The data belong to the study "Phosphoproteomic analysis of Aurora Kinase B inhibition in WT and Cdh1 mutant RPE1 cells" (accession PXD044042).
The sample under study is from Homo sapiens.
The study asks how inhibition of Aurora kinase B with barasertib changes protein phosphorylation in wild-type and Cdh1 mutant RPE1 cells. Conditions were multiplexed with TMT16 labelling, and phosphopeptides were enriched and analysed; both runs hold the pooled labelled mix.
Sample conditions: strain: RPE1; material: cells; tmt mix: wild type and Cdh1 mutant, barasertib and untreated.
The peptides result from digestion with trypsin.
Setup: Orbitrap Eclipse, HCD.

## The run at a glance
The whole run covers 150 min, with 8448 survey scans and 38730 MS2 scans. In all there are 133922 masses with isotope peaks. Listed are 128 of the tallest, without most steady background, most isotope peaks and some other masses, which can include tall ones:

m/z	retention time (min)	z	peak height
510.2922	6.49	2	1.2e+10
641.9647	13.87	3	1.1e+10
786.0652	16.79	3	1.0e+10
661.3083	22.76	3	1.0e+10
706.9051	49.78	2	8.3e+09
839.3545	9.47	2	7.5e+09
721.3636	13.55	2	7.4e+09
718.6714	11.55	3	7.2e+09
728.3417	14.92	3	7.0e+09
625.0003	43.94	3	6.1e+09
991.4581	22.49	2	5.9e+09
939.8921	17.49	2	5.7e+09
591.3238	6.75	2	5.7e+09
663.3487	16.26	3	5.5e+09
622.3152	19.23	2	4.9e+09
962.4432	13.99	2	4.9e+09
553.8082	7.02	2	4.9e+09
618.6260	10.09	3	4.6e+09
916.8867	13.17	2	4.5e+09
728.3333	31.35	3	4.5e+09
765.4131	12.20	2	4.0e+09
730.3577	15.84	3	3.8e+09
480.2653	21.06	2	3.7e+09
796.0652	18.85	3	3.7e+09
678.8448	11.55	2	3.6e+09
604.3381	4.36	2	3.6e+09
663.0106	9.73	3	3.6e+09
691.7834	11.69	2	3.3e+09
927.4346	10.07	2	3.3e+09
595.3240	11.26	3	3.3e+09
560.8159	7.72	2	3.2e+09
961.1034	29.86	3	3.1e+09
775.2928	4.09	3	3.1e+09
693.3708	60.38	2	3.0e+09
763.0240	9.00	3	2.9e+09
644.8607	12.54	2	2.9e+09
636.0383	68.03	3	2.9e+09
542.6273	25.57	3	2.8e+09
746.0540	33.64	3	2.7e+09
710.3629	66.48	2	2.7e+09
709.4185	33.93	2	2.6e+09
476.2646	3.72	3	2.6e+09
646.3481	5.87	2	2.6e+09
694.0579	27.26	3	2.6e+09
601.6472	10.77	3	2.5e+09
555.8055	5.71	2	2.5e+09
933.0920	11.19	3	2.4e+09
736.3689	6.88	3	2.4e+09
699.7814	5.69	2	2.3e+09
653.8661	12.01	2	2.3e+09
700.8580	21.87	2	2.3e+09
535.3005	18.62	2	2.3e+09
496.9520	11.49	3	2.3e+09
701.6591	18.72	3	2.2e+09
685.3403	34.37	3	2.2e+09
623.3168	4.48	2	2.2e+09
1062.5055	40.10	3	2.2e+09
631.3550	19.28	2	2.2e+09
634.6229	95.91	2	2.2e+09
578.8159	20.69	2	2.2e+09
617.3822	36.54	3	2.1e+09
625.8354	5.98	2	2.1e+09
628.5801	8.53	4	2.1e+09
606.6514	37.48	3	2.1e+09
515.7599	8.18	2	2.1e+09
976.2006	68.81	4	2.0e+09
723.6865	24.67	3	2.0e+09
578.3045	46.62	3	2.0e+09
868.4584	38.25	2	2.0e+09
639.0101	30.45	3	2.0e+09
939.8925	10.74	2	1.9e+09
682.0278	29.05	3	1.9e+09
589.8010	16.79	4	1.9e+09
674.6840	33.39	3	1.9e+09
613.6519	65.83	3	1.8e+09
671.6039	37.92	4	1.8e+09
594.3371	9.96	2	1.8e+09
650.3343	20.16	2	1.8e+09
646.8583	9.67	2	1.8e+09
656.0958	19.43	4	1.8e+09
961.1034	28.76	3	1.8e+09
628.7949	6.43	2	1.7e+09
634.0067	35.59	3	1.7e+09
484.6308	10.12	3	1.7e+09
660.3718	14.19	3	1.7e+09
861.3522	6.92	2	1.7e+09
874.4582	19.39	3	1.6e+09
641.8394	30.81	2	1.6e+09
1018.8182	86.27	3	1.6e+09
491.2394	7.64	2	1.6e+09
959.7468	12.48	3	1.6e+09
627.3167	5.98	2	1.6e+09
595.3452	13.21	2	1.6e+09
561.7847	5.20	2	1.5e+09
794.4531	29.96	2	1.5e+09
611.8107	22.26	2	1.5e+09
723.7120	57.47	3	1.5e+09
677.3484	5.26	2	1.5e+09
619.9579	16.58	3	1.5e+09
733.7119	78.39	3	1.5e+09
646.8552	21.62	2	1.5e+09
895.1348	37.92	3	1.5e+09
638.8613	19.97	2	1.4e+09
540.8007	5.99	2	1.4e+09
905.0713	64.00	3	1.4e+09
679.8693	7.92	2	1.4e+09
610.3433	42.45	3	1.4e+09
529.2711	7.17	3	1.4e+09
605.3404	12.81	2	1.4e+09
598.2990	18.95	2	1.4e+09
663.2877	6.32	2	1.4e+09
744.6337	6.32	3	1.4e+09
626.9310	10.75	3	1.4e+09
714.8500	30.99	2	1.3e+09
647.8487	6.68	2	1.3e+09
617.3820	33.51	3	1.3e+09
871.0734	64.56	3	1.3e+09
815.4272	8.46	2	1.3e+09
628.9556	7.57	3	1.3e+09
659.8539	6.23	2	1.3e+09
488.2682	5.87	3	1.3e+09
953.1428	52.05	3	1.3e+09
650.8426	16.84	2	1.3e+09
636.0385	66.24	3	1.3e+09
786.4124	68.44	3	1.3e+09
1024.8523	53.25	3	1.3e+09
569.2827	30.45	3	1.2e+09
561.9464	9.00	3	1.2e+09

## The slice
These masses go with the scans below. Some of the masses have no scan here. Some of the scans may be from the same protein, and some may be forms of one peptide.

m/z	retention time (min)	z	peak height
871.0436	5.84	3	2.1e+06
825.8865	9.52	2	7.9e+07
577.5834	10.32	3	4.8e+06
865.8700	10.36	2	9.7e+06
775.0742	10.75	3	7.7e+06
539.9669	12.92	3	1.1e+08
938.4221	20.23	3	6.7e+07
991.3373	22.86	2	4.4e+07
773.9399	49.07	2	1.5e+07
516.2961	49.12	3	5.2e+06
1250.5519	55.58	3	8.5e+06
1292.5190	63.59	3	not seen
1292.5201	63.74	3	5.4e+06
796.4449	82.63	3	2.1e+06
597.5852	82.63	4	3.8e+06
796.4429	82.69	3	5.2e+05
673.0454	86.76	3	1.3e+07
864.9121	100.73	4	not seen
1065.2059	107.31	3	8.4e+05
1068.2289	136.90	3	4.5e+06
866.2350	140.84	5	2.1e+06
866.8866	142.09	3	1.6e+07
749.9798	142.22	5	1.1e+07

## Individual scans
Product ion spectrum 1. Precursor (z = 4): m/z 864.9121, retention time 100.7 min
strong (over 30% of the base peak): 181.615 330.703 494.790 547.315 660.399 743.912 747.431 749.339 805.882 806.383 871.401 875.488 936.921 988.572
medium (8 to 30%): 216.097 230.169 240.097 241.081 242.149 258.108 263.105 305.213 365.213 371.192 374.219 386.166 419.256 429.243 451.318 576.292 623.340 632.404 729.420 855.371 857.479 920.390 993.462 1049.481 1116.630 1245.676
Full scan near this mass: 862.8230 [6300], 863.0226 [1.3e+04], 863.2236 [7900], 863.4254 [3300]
Assignment: [TMTpro]-NQISQLQEQLMMLC[Carbamidomethyl]ADC[Carbamidomethyl]DRAS[Phospho]EK[TMTpro]
Certainty: confident
Protein: Ninein (NIN, Q8N4C6)
Labelled peaks:
216.097 → internal SQ
240.097 → internal QE-H2O
242.149 → internal QI
258.108 → internal QE
305.213 → intact tag
371.192 → internal LQE
386.166 → internal QEQ
419.256 → b1
451.318 → y1
547.315 → b2
576.292 → y7-H3PO4 2+
632.404 → a3
660.399 → b3
729.420 → b4-H2O
747.431 → b4
749.339 → y10-H3PO4 2+
805.882 → y11-H3PO4 2+
806.383 → y11-H3PO4 2+ isotope
857.479 → b5-H2O
871.401 → y12-H3PO4 2+
875.488 → b5
920.390 → y12 2+
936.921 → y13-H3PO4 2+
988.572 → b6
993.462 → y14-H3PO4 2+
1116.630 → b7
1245.676 → b8

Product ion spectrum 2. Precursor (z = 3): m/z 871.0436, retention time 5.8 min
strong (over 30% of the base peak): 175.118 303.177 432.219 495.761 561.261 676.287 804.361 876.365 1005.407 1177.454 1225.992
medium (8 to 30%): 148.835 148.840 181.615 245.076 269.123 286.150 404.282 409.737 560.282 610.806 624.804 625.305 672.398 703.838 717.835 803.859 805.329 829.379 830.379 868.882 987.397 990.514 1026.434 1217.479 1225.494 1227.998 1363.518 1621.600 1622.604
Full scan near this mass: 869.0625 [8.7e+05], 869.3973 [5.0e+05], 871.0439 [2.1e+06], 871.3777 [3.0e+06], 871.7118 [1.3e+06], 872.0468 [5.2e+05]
Assignment: [TMTpro]-VREEGDEEGEGDEAEDEEQR
Certainty: confident
Protein: Transcription elongation factor SPT6 (SUPT6H, Q7KZ85)
Labelled peaks:
175.118 → y1
245.076 → internal DE
286.150 → y2-NH3
303.177 → y2
404.282 → b1
409.737 → b4 2+
432.219 → y3
495.761 → b6 2+
560.282 → b7 2+
561.261 → y4
624.804 → b8 2+
625.305 → b8 2+ isotope
672.398 → b3-NH3
676.287 → y5
717.835 → b10 2+
803.859 → b12 2+
804.361 → b12 2+ isotope
805.329 → y6
876.365 → y7
987.397 → y8-H2O
990.514 → b6
1005.407 → y8
1177.454 → y10
1363.518 → y12
1621.600 → y14
1622.604 → y14 isotope

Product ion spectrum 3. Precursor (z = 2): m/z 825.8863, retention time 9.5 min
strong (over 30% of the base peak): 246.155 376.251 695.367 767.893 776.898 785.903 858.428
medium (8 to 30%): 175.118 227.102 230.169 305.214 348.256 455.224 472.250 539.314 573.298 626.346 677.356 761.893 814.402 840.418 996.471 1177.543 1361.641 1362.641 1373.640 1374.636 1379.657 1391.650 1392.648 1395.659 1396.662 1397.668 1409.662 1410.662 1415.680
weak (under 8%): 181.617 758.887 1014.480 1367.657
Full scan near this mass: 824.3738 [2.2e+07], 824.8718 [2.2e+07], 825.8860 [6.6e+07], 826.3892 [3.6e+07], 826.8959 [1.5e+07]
Assignment: [TMTpro]-AYSS[Phospho]PSTTPEAR
Certainty: confident
Protein: Protein Smaug homolog 1 (SAMD4A, Q9UPU9)
Labelled peaks:
175.118 → y1
227.102 → internal PE
246.155 → y2
305.214 → intact tag
348.256 → a1
376.251 → b1
455.224 → y4-NH3
472.250 → y4
539.314 → b2
573.298 → y5
626.346 → b3
695.367 → b4-H3PO4
776.898 → parent-H3PO4 2+
840.418 → y8-H2O
858.428 → y8
1014.480 → y10-H3PO4
1177.543 → y11-H3PO4

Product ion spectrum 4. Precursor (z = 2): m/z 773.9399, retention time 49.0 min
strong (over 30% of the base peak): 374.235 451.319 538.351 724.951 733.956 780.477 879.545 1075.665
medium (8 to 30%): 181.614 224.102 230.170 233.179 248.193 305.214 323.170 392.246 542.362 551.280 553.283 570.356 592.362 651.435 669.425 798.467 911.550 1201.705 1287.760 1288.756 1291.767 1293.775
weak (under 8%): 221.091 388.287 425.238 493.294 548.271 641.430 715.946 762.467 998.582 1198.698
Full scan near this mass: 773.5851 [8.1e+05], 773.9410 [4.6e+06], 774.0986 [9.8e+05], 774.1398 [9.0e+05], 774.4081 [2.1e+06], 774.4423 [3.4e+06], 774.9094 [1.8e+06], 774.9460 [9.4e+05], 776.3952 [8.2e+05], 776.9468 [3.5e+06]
Assignment: [TMTpro]-S[Phospho]PVVELSK[TMTpro]
Certainty: confident
Protein: Beta-adrenergic receptor kinase 1 (GRK2, P25098)
Labelled peaks:
305.214 → intact tag
425.238 → internal PVVE
451.319 → y1
538.351 → y2
570.356 → b3-H3PO4
651.435 → y3
669.425 → b4-H3PO4
724.951 → parent-H3PO4 2+
762.467 → y4-H2O
780.477 → y4
798.467 → b5-H3PO4
879.545 → y5
911.550 → b6-H3PO4
998.582 → b7-H3PO4
1075.665 → y7

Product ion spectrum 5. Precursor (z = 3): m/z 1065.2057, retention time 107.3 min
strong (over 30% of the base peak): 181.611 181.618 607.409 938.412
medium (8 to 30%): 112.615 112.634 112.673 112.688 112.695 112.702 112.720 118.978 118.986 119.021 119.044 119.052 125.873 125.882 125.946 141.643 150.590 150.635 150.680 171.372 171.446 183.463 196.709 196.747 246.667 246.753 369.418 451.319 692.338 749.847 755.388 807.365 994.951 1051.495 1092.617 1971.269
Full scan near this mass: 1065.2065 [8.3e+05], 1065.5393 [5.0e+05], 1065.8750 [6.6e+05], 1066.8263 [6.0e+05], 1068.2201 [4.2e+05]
Assignment: [TMTpro]-TSFDDRLEDDDFDLIEENLGVK[TMTpro]
Certainty: fairly confident
Protein: Transcription elongation factor SPT6 (SUPT6H, Q7KZ85)
Labelled peaks:
451.319 → y1
607.409 → y3
692.338 → b9 2+
749.847 → b10 2+
755.388 → b4
807.365 → b11 2+
938.412 → b13 2+
994.951 → b14 2+
1051.495 → b15 2+
1092.617 → y7

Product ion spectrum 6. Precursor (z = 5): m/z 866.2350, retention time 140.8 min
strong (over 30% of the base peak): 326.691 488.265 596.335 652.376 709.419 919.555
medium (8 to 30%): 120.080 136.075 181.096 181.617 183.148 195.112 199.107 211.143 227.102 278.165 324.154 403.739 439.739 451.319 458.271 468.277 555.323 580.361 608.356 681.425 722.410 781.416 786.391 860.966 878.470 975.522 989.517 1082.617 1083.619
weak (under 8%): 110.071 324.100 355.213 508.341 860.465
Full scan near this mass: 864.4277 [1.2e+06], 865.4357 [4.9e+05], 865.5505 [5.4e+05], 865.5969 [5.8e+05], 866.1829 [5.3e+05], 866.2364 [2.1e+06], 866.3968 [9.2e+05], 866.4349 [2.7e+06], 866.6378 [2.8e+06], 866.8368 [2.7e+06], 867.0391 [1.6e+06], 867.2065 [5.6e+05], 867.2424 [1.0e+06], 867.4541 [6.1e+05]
Assignment: [TMTpro]-YQLPIYC[Carbamidomethyl]LS[Phospho]PPVNLLLEHTEEESLEPPEPPPSVR
Certainty: tentative
Could also be: [TMTpro]-YQLPIYC[Carbamidomethyl]LSPPVNLLLEHTEEES[Phospho]LEPPEPPPSVR - doubtful; [TMTpro]-YQLPIYC[Carbamidomethyl]LSPPVNLLLEHT[Phospho]EEESLEPPEPPPSVR - doubtful
The peaks do not settle the modification site.
Protein: Ubiquitin domain-containing protein 1 (UBTD1, Q9HAC8)
Labelled peaks, taking the likeliest candidate:
110.071 → immonium H
136.075 → immonium Y
183.148 → internal LP-CO
195.112 → internal PP
199.107 → internal EP-CO
211.143 → internal LP
227.102 → internal EP
278.165 → y5 2+
324.100 → internal YC[Carbamidomethyl]
324.154 → internal EPP
326.691 → y6 2+
439.739 → y8 2+
458.271 → y4
468.277 → b1
488.265 → y9 2+
555.323 → y5
596.335 → b2
652.376 → y6
681.425 → a3
709.419 → b3
781.416 → y7
860.465 → y8-H2O
878.470 → y8
919.555 → b5
975.522 → y9
1082.617 → b6
1083.619 → b6 isotope

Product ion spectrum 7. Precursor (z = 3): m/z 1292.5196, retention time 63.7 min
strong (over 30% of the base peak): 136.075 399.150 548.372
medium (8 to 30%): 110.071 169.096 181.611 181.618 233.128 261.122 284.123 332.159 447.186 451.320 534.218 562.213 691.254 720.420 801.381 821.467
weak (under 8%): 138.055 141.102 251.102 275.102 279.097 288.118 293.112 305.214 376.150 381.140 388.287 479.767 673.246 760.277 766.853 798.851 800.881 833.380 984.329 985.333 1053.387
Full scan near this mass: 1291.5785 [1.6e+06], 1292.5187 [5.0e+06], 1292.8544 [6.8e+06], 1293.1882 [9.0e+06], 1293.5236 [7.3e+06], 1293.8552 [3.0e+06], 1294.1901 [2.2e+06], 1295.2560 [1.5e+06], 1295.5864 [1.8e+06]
Assignment: [Acetyl]-SYPADDYESEAAYDPYAYPS[Phospho]DYDM[Oxidation]HTGDPK[TMTpro]
Certainty: doubtful
Could also be: [Acetyl]-SYPADDYESEAAYDPYAY[Phospho]PSDYDM[Oxidation]HTGDPK[TMTpro] - doubtful; [Acetyl]-SYPADDYESEAAYDPYAYPSDY[Phospho]DM[Oxidation]HTGDPK[TMTpro] - doubtful; [Acetyl]-SYPADDYES[Phospho]EAAYDPYAYPSDYDM[Oxidation]HTGDPK[TMTpro] - doubtful
The peaks do not settle the modification site.
Protein: Eukaryotic translation initiation factor 3 subunit L (EIF3L, Q9Y262), if the peptide is right
Labelled peaks, taking the likeliest candidate:
110.071 → immonium H
136.075 → immonium Y
275.102 → b2-H2O
284.123 → internal PAD
288.118 → internal SEA
293.112 → b2
305.214 → intact tag
332.159 → internal YPA
376.150 → internal YDP
399.150 → internal PADD
447.186 → internal YPAD
451.320 → y1
479.767 → y6 2+
548.372 → y2
562.213 → internal PADDY
673.246 → b6-H2O
691.254 → b6
720.420 → y4
821.467 → y5

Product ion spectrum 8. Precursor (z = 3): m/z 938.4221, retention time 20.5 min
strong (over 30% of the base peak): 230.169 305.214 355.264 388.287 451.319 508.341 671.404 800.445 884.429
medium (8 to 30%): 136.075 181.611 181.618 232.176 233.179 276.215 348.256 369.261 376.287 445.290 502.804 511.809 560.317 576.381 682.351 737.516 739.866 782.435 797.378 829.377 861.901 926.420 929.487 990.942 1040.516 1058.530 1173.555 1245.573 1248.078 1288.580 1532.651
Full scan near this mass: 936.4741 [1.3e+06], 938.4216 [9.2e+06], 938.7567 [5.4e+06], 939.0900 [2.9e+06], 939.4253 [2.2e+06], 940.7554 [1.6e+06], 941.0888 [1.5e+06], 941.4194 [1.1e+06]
Assignment: [TMTpro]-K[TMTpro]M[Oxidation]S[Phospho]DDEDDDEEEYGK[TMTpro]
Certainty: confident
Protein: Transcription elongation factor SPT6 (SUPT6H, Q7KZ85)
Labelled peaks:
136.075 → immonium Y
305.214 → intact tag
369.261 → b1 2+
451.319 → y1
508.341 → y2
671.404 → y3
737.516 → b1
782.435 → y4-H2O
800.445 → y4
829.377 → b9-H3PO4 2+
929.487 → y5
1040.516 → y6-H2O
1058.530 → y6
1173.555 → y7
1288.580 → y8
1532.651 → y10

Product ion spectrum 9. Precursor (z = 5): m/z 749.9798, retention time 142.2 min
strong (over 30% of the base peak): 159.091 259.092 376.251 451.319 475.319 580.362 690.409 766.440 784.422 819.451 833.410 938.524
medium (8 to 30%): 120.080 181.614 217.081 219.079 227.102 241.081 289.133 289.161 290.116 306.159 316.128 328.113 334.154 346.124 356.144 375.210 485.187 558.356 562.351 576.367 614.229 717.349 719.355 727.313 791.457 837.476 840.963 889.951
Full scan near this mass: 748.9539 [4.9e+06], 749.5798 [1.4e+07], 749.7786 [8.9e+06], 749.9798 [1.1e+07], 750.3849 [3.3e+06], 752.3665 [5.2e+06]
Assignment: [TMTpro]-AVTNEPEEEELATLSEEEIAM[Oxidation]AVTAWEK[TMTpro] with an M+2 precursor
Certainty: fairly confident
Protein: Methionine--tRNA ligase, cytoplasmic (MARS1, P56192)
Labelled peaks:
159.091 → immonium W
217.081 → internal SE
219.079 → internal AM[Oxidation]
227.102 → internal EP
241.081 → internal EE-H2O
259.092 → internal EE
290.116 → internal AM[Oxidation]A
316.128 → internal WE
328.113 → internal SEE-H2O
346.124 → internal SEE
356.144 → internal EPE
375.210 → y3-NH3 2+
376.251 → b1
451.319 → y1
475.319 → b2
485.187 → internal EPEE
558.356 → b3-H2O
562.351 → y2-H2O
576.367 → b3
580.362 → y2
614.229 → internal PEEEE
690.409 → b4
727.313 → internal PEEEEL
766.440 → y3
791.457 → a5
819.451 → b5
837.476 → y4
938.524 → y5

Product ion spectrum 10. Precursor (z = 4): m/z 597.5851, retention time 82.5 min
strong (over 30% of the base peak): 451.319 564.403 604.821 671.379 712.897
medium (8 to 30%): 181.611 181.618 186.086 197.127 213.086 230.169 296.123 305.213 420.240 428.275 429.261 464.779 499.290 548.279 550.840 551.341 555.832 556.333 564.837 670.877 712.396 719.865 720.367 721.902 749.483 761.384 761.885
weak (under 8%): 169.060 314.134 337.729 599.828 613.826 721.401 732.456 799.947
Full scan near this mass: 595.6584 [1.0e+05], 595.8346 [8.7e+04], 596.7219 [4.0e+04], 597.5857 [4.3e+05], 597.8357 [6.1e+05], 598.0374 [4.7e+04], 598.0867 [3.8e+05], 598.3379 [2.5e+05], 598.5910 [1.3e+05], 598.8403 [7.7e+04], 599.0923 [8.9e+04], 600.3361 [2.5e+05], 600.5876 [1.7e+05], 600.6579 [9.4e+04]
Assignment: [TMTpro]-DVRLS[Phospho]ASLPDTVGQLK[TMTpro]
Certainty: confident
Protein: Ubiquitin domain-containing protein 1 (UBTD1, Q9HAC8)
Labelled peaks:
186.086 → internal GQ
213.086 → internal PD
296.123 → internal PDT-H2O
305.213 → intact tag
314.134 → internal PDT
420.240 → b1
429.261 → b5-H3PO4 2+
451.319 → y1
464.779 → b6-H3PO4 2+
548.279 → b7-H2O 2+
564.403 → y2
564.837 → b8-H3PO4 2+
604.821 → b8-H2O 2+
613.826 → b8 2+
670.877 → b10-H3PO4 2+
671.379 → b10-H3PO4 2+ isotope
719.865 → b10 2+
720.367 → b10 2+ isotope
721.401 → b11-H3PO4 2+
732.456 → y4-NH3
749.483 → y4
761.384 → b11-H2O 2+
761.885 → b11-H2O 2+ isotope

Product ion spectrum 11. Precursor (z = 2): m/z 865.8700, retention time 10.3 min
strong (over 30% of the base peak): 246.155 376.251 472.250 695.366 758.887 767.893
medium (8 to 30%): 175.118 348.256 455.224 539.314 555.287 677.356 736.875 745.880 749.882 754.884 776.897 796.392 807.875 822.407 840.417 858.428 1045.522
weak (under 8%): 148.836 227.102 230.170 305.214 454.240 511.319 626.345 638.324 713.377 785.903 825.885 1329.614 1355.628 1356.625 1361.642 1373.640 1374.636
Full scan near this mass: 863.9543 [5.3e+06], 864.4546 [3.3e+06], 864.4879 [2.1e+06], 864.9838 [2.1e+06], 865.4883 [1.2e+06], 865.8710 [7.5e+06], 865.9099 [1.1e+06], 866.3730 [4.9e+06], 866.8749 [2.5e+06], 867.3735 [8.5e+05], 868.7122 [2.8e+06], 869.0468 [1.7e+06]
Against scan 3, this peptide measures about 79.97 Da heavier. Shared peaks include scan 3's b1, b2, b3, y1, y2 and y4.
Assignment: [TMTpro]-AYSS[Phospho]PSTT[Phospho]PEAR
Certainty: fairly confident
Could also be: [TMTpro]-AYSSPS[Phospho]TT[Phospho]PEAR - doubtful
The peaks do not settle the modification site.
Protein: Protein Smaug homolog 1 (SAMD4A, Q9UPU9)
Labelled peaks, taking the likeliest candidate:
175.118 → y1
227.102 → internal PE
246.155 → y2
305.214 → intact tag
348.256 → a1
376.251 → b1
454.240 → y4-H2O
455.224 → y4-NH3
472.250 → y4
511.319 → a2
539.314 → b2
555.287 → y5-H3PO4
626.345 → b3
695.366 → b4-H3PO4
840.417 → y8-H3PO4

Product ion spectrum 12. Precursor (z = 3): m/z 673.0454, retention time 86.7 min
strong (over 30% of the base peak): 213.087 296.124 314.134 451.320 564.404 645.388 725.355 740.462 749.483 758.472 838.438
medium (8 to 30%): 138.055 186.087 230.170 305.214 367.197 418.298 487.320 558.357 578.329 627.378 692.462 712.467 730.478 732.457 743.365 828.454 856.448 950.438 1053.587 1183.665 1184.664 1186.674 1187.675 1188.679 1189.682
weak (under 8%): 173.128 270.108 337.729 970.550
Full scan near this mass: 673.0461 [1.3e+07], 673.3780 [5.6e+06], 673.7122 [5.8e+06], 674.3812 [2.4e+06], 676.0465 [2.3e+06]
Against scan 10, the neutral mass is about 370.20 Da lighter. Recurring here: scan 10's y1, y2 and y4.
Assignment: [TMTpro]-LS[Phospho]ASLPDTVGQLK[TMTpro]
Certainty: confident
Protein: Ubiquitin domain-containing protein 1 (UBTD1, Q9HAC8)
Labelled peaks:
186.087 → internal GQ
213.087 → internal PD
296.124 → internal PDT-H2O
305.214 → intact tag
314.134 → internal PDT
418.298 → b1
451.320 → y1
487.320 → b2-H3PO4
558.357 → b3-H3PO4
564.404 → y2
645.388 → b4-H3PO4
692.462 → y3
725.355 → b4-H2O
732.457 → y4-NH3
743.365 → b4
749.483 → y4
758.472 → b5-H3PO4
828.454 → a5
838.438 → b5-H2O
856.448 → b5
970.550 → b7-H3PO4

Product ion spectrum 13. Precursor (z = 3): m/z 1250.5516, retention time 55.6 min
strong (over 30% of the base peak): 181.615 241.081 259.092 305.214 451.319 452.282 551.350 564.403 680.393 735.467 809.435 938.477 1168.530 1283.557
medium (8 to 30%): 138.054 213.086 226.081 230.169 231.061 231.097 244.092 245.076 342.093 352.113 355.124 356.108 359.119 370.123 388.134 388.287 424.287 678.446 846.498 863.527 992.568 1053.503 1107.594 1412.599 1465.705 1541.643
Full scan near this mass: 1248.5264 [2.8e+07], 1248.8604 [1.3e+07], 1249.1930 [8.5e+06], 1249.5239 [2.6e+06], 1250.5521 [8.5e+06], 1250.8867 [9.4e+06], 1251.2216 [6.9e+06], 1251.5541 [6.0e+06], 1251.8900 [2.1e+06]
Assignment: [TMTpro]-FVEEEDDDEEEEEENLDDQDEQGNLK[TMTpro]
Certainty: confident
Protein: Transcription elongation factor SPT6 (SUPT6H, Q7KZ85)
Labelled peaks:
226.081 → internal EN-H2O
231.061 → internal DD
231.097 → internal EE-CO
241.081 → internal EE-H2O
244.092 → internal EN
245.076 → internal ED
259.092 → internal EE
305.214 → intact tag
359.119 → internal DDQ
370.123 → internal EEE-H2O
388.134 → internal EEE
424.287 → a1
451.319 → y1
452.282 → b1
551.350 → b2
564.403 → y2
678.446 → y3
680.393 → b3
735.467 → y4
809.435 → b4
846.498 → y5-NH3
863.527 → y5
938.477 → b5
992.568 → y6
1053.503 → b6
1107.594 → y7
1168.530 → b7
1283.557 → b8
1412.599 → b9
1465.705 → y10
1541.643 → b10

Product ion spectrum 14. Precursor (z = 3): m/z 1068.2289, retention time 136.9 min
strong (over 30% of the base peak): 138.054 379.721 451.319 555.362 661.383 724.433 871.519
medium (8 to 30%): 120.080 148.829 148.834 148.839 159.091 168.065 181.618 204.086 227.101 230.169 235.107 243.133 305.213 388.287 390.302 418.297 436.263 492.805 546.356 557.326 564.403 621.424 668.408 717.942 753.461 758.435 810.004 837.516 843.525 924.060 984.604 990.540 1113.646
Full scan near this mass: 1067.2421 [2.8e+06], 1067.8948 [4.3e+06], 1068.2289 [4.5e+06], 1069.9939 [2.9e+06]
Assignment: [TMTpro]-IQDPLIEFAQVC[Carbamidomethyl]SSDEDILC[Carbamidomethyl]LK[TMTpro] with an M+1 precursor
Certainty: confident
Protein: Transcription elongation factor SPT6 (SUPT6H, Q7KZ85)
Labelled peaks:
120.080 → immonium F
243.133 → internal IE
305.213 → intact tag
390.302 → a1
418.297 → b1
451.319 → y1
546.356 → b2
564.403 → y2
661.383 → b3
724.433 → y3
758.435 → b4
837.516 → y4
843.525 → a5
871.519 → b5
984.604 → b6
1113.646 → b7

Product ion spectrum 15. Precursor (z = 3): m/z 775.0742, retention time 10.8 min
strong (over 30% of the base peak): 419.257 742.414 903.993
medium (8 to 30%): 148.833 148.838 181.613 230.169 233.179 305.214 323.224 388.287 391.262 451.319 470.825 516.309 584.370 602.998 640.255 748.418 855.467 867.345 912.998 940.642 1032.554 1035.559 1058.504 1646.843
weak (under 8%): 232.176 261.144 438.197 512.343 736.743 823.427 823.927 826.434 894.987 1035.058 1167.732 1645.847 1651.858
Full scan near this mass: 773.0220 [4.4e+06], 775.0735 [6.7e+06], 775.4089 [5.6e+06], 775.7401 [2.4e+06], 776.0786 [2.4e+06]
Assignment: [TMTpro]-NPPENSDSGT[Phospho]GK[TMTpro]K[TMTpro]
Certainty: fairly confident
Could also be: [TMTpro]-NPPENSDS[Phospho]GTGK[TMTpro]K[TMTpro] - doubtful
The peaks do not settle the modification site.
Protein: Eukaryotic translation initiation factor 5 (EIF5, P55010)
Labelled peaks, taking the likeliest candidate:
305.214 → intact tag
391.262 → a1
419.257 → b1
438.197 → internal PPEN
451.319 → y1
470.825 → y3 2+
512.343 → y4-H3PO4 2+
516.309 → b2
584.370 → y6-H3PO4 2+
640.255 → internal PPENSD
855.467 → y11-H3PO4 2+
903.993 → y12-H3PO4 2+
940.642 → y3
1058.504 → b7
1167.732 → y6-H3PO4

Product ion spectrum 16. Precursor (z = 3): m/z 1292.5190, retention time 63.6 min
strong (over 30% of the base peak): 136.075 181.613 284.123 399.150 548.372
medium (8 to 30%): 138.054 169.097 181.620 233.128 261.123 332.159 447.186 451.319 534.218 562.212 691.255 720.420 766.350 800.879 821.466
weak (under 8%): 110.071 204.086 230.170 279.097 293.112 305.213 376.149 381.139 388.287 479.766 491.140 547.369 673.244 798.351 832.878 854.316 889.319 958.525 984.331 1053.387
Assignment: [Acetyl]-SYPADDYESEAAYDPYAYPS[Phospho]DYDM[Oxidation]HTGDPK[TMTpro]
Certainty: leaning
Protein: Eukaryotic translation initiation factor 3 subunit L (EIF3L, Q9Y262), if the peptide is right
Labelled peaks:
110.071 → immonium H
136.075 → immonium Y
284.123 → internal PAD
293.112 → b2
305.213 → intact tag
332.159 → internal YPA
376.149 → internal YDP
399.150 → internal PADD
447.186 → internal YPAD
451.319 → y1
479.766 → y6 2+
548.372 → y2
562.212 → internal PADDY
673.244 → b6-H2O
691.255 → b6
720.420 → y4
821.466 → y5
832.878 → y12-H3PO4 2+
854.316 → b7
958.525 → y6

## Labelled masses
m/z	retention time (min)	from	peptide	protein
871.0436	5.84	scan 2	[TMTpro]-VREEGDEEGEGDEAEDEEQR	SUPT6H
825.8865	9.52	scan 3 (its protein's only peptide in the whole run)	[TMTpro]-AYSS[Phospho]PSTTPEAR	SAMD4A (rests on one peptide)
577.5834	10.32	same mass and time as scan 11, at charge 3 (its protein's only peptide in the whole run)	[TMTpro]-AYSS[Phospho]PSTT[Phospho]PEAR (site uncertain)	SAMD4A (rests on one peptide)
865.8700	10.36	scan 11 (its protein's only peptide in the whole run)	[TMTpro]-AYSS[Phospho]PSTT[Phospho]PEAR (site uncertain)	SAMD4A (rests on one peptide)
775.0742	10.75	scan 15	[TMTpro]-NPPENSDSGT[Phospho]GK[TMTpro]K[TMTpro] (site uncertain)	EIF5
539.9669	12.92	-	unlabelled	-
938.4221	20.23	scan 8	[TMTpro]-K[TMTpro]M[Oxidation]S[Phospho]DDEDDDEEEYGK[TMTpro]	SUPT6H
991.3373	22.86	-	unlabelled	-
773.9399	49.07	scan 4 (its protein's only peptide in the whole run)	[TMTpro]-S[Phospho]PVVELSK[TMTpro]	GRK2 (rests on one peptide)
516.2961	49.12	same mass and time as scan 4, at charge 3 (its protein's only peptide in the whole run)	[TMTpro]-S[Phospho]PVVELSK[TMTpro]	GRK2 (rests on one peptide)
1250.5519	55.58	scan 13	[TMTpro]-FVEEEDDDEEEEEENLDDQDEQGNLK[TMTpro]	SUPT6H
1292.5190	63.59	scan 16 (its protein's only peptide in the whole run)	[Acetyl]-SYPADDYESEAAYDPYAYPS[Phospho]DYDM[Oxidation]HTGDPK[TMTpro] (uncertain)	EIF3L, if the peptide is right (rests on one peptide)
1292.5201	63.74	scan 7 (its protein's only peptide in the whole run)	[Acetyl]-SYPADDYESEAAYDPYAYPS[Phospho]DYDM[Oxidation]HTGDPK[TMTpro] (only a guess)	EIF3L, if the peptide is right (rests on one peptide)
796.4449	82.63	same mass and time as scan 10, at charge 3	[TMTpro]-DVRLS[Phospho]ASLPDTVGQLK[TMTpro]	UBTD1
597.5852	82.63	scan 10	[TMTpro]-DVRLS[Phospho]ASLPDTVGQLK[TMTpro]	UBTD1
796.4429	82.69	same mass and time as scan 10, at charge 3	[TMTpro]-DVRLS[Phospho]ASLPDTVGQLK[TMTpro]	UBTD1
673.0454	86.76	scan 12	[TMTpro]-LS[Phospho]ASLPDTVGQLK[TMTpro]	UBTD1
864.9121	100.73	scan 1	[TMTpro]-NQISQLQEQLMMLC[Carbamidomethyl]ADC[Carbamidomethyl]DRAS[Phospho]EK[TMTpro]	NIN
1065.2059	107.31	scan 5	[TMTpro]-TSFDDRLEDDDFDLIEENLGVK[TMTpro]	SUPT6H
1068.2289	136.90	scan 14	[TMTpro]-IQDPLIEFAQVC[Carbamidomethyl]SSDEDILC[Carbamidomethyl]LK[TMTpro] with an M+1 precursor	SUPT6H
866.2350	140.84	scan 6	[TMTpro]-YQLPIYC[Carbamidomethyl]LS[Phospho]PPVNLLLEHTEEESLEPPEPPPSVR (site uncertain)	UBTD1
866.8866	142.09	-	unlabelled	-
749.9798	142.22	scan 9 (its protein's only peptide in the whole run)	[TMTpro]-AVTNEPEEEELATLSEEEIAM[Oxidation]AVTAWEK[TMTpro] with an M+2 precursor	MARS1 (rests on one peptide)

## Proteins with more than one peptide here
- Scans 2, 5, 8, 13 and 14: 5 peptides of Transcription elongation factor SPT6 (SUPT6H, Q7KZ85). These scans cover residues 30-55, 90-111, 123-137, 492-511 and 920-941 of its 1726 residues.
- Scans 6, 10 and 12: 3 peptides of Ubiquitin domain-containing protein 1 (UBTD1, Q9HAC8). These scans cover residues 113-146 and 160-175 of its 227 residues.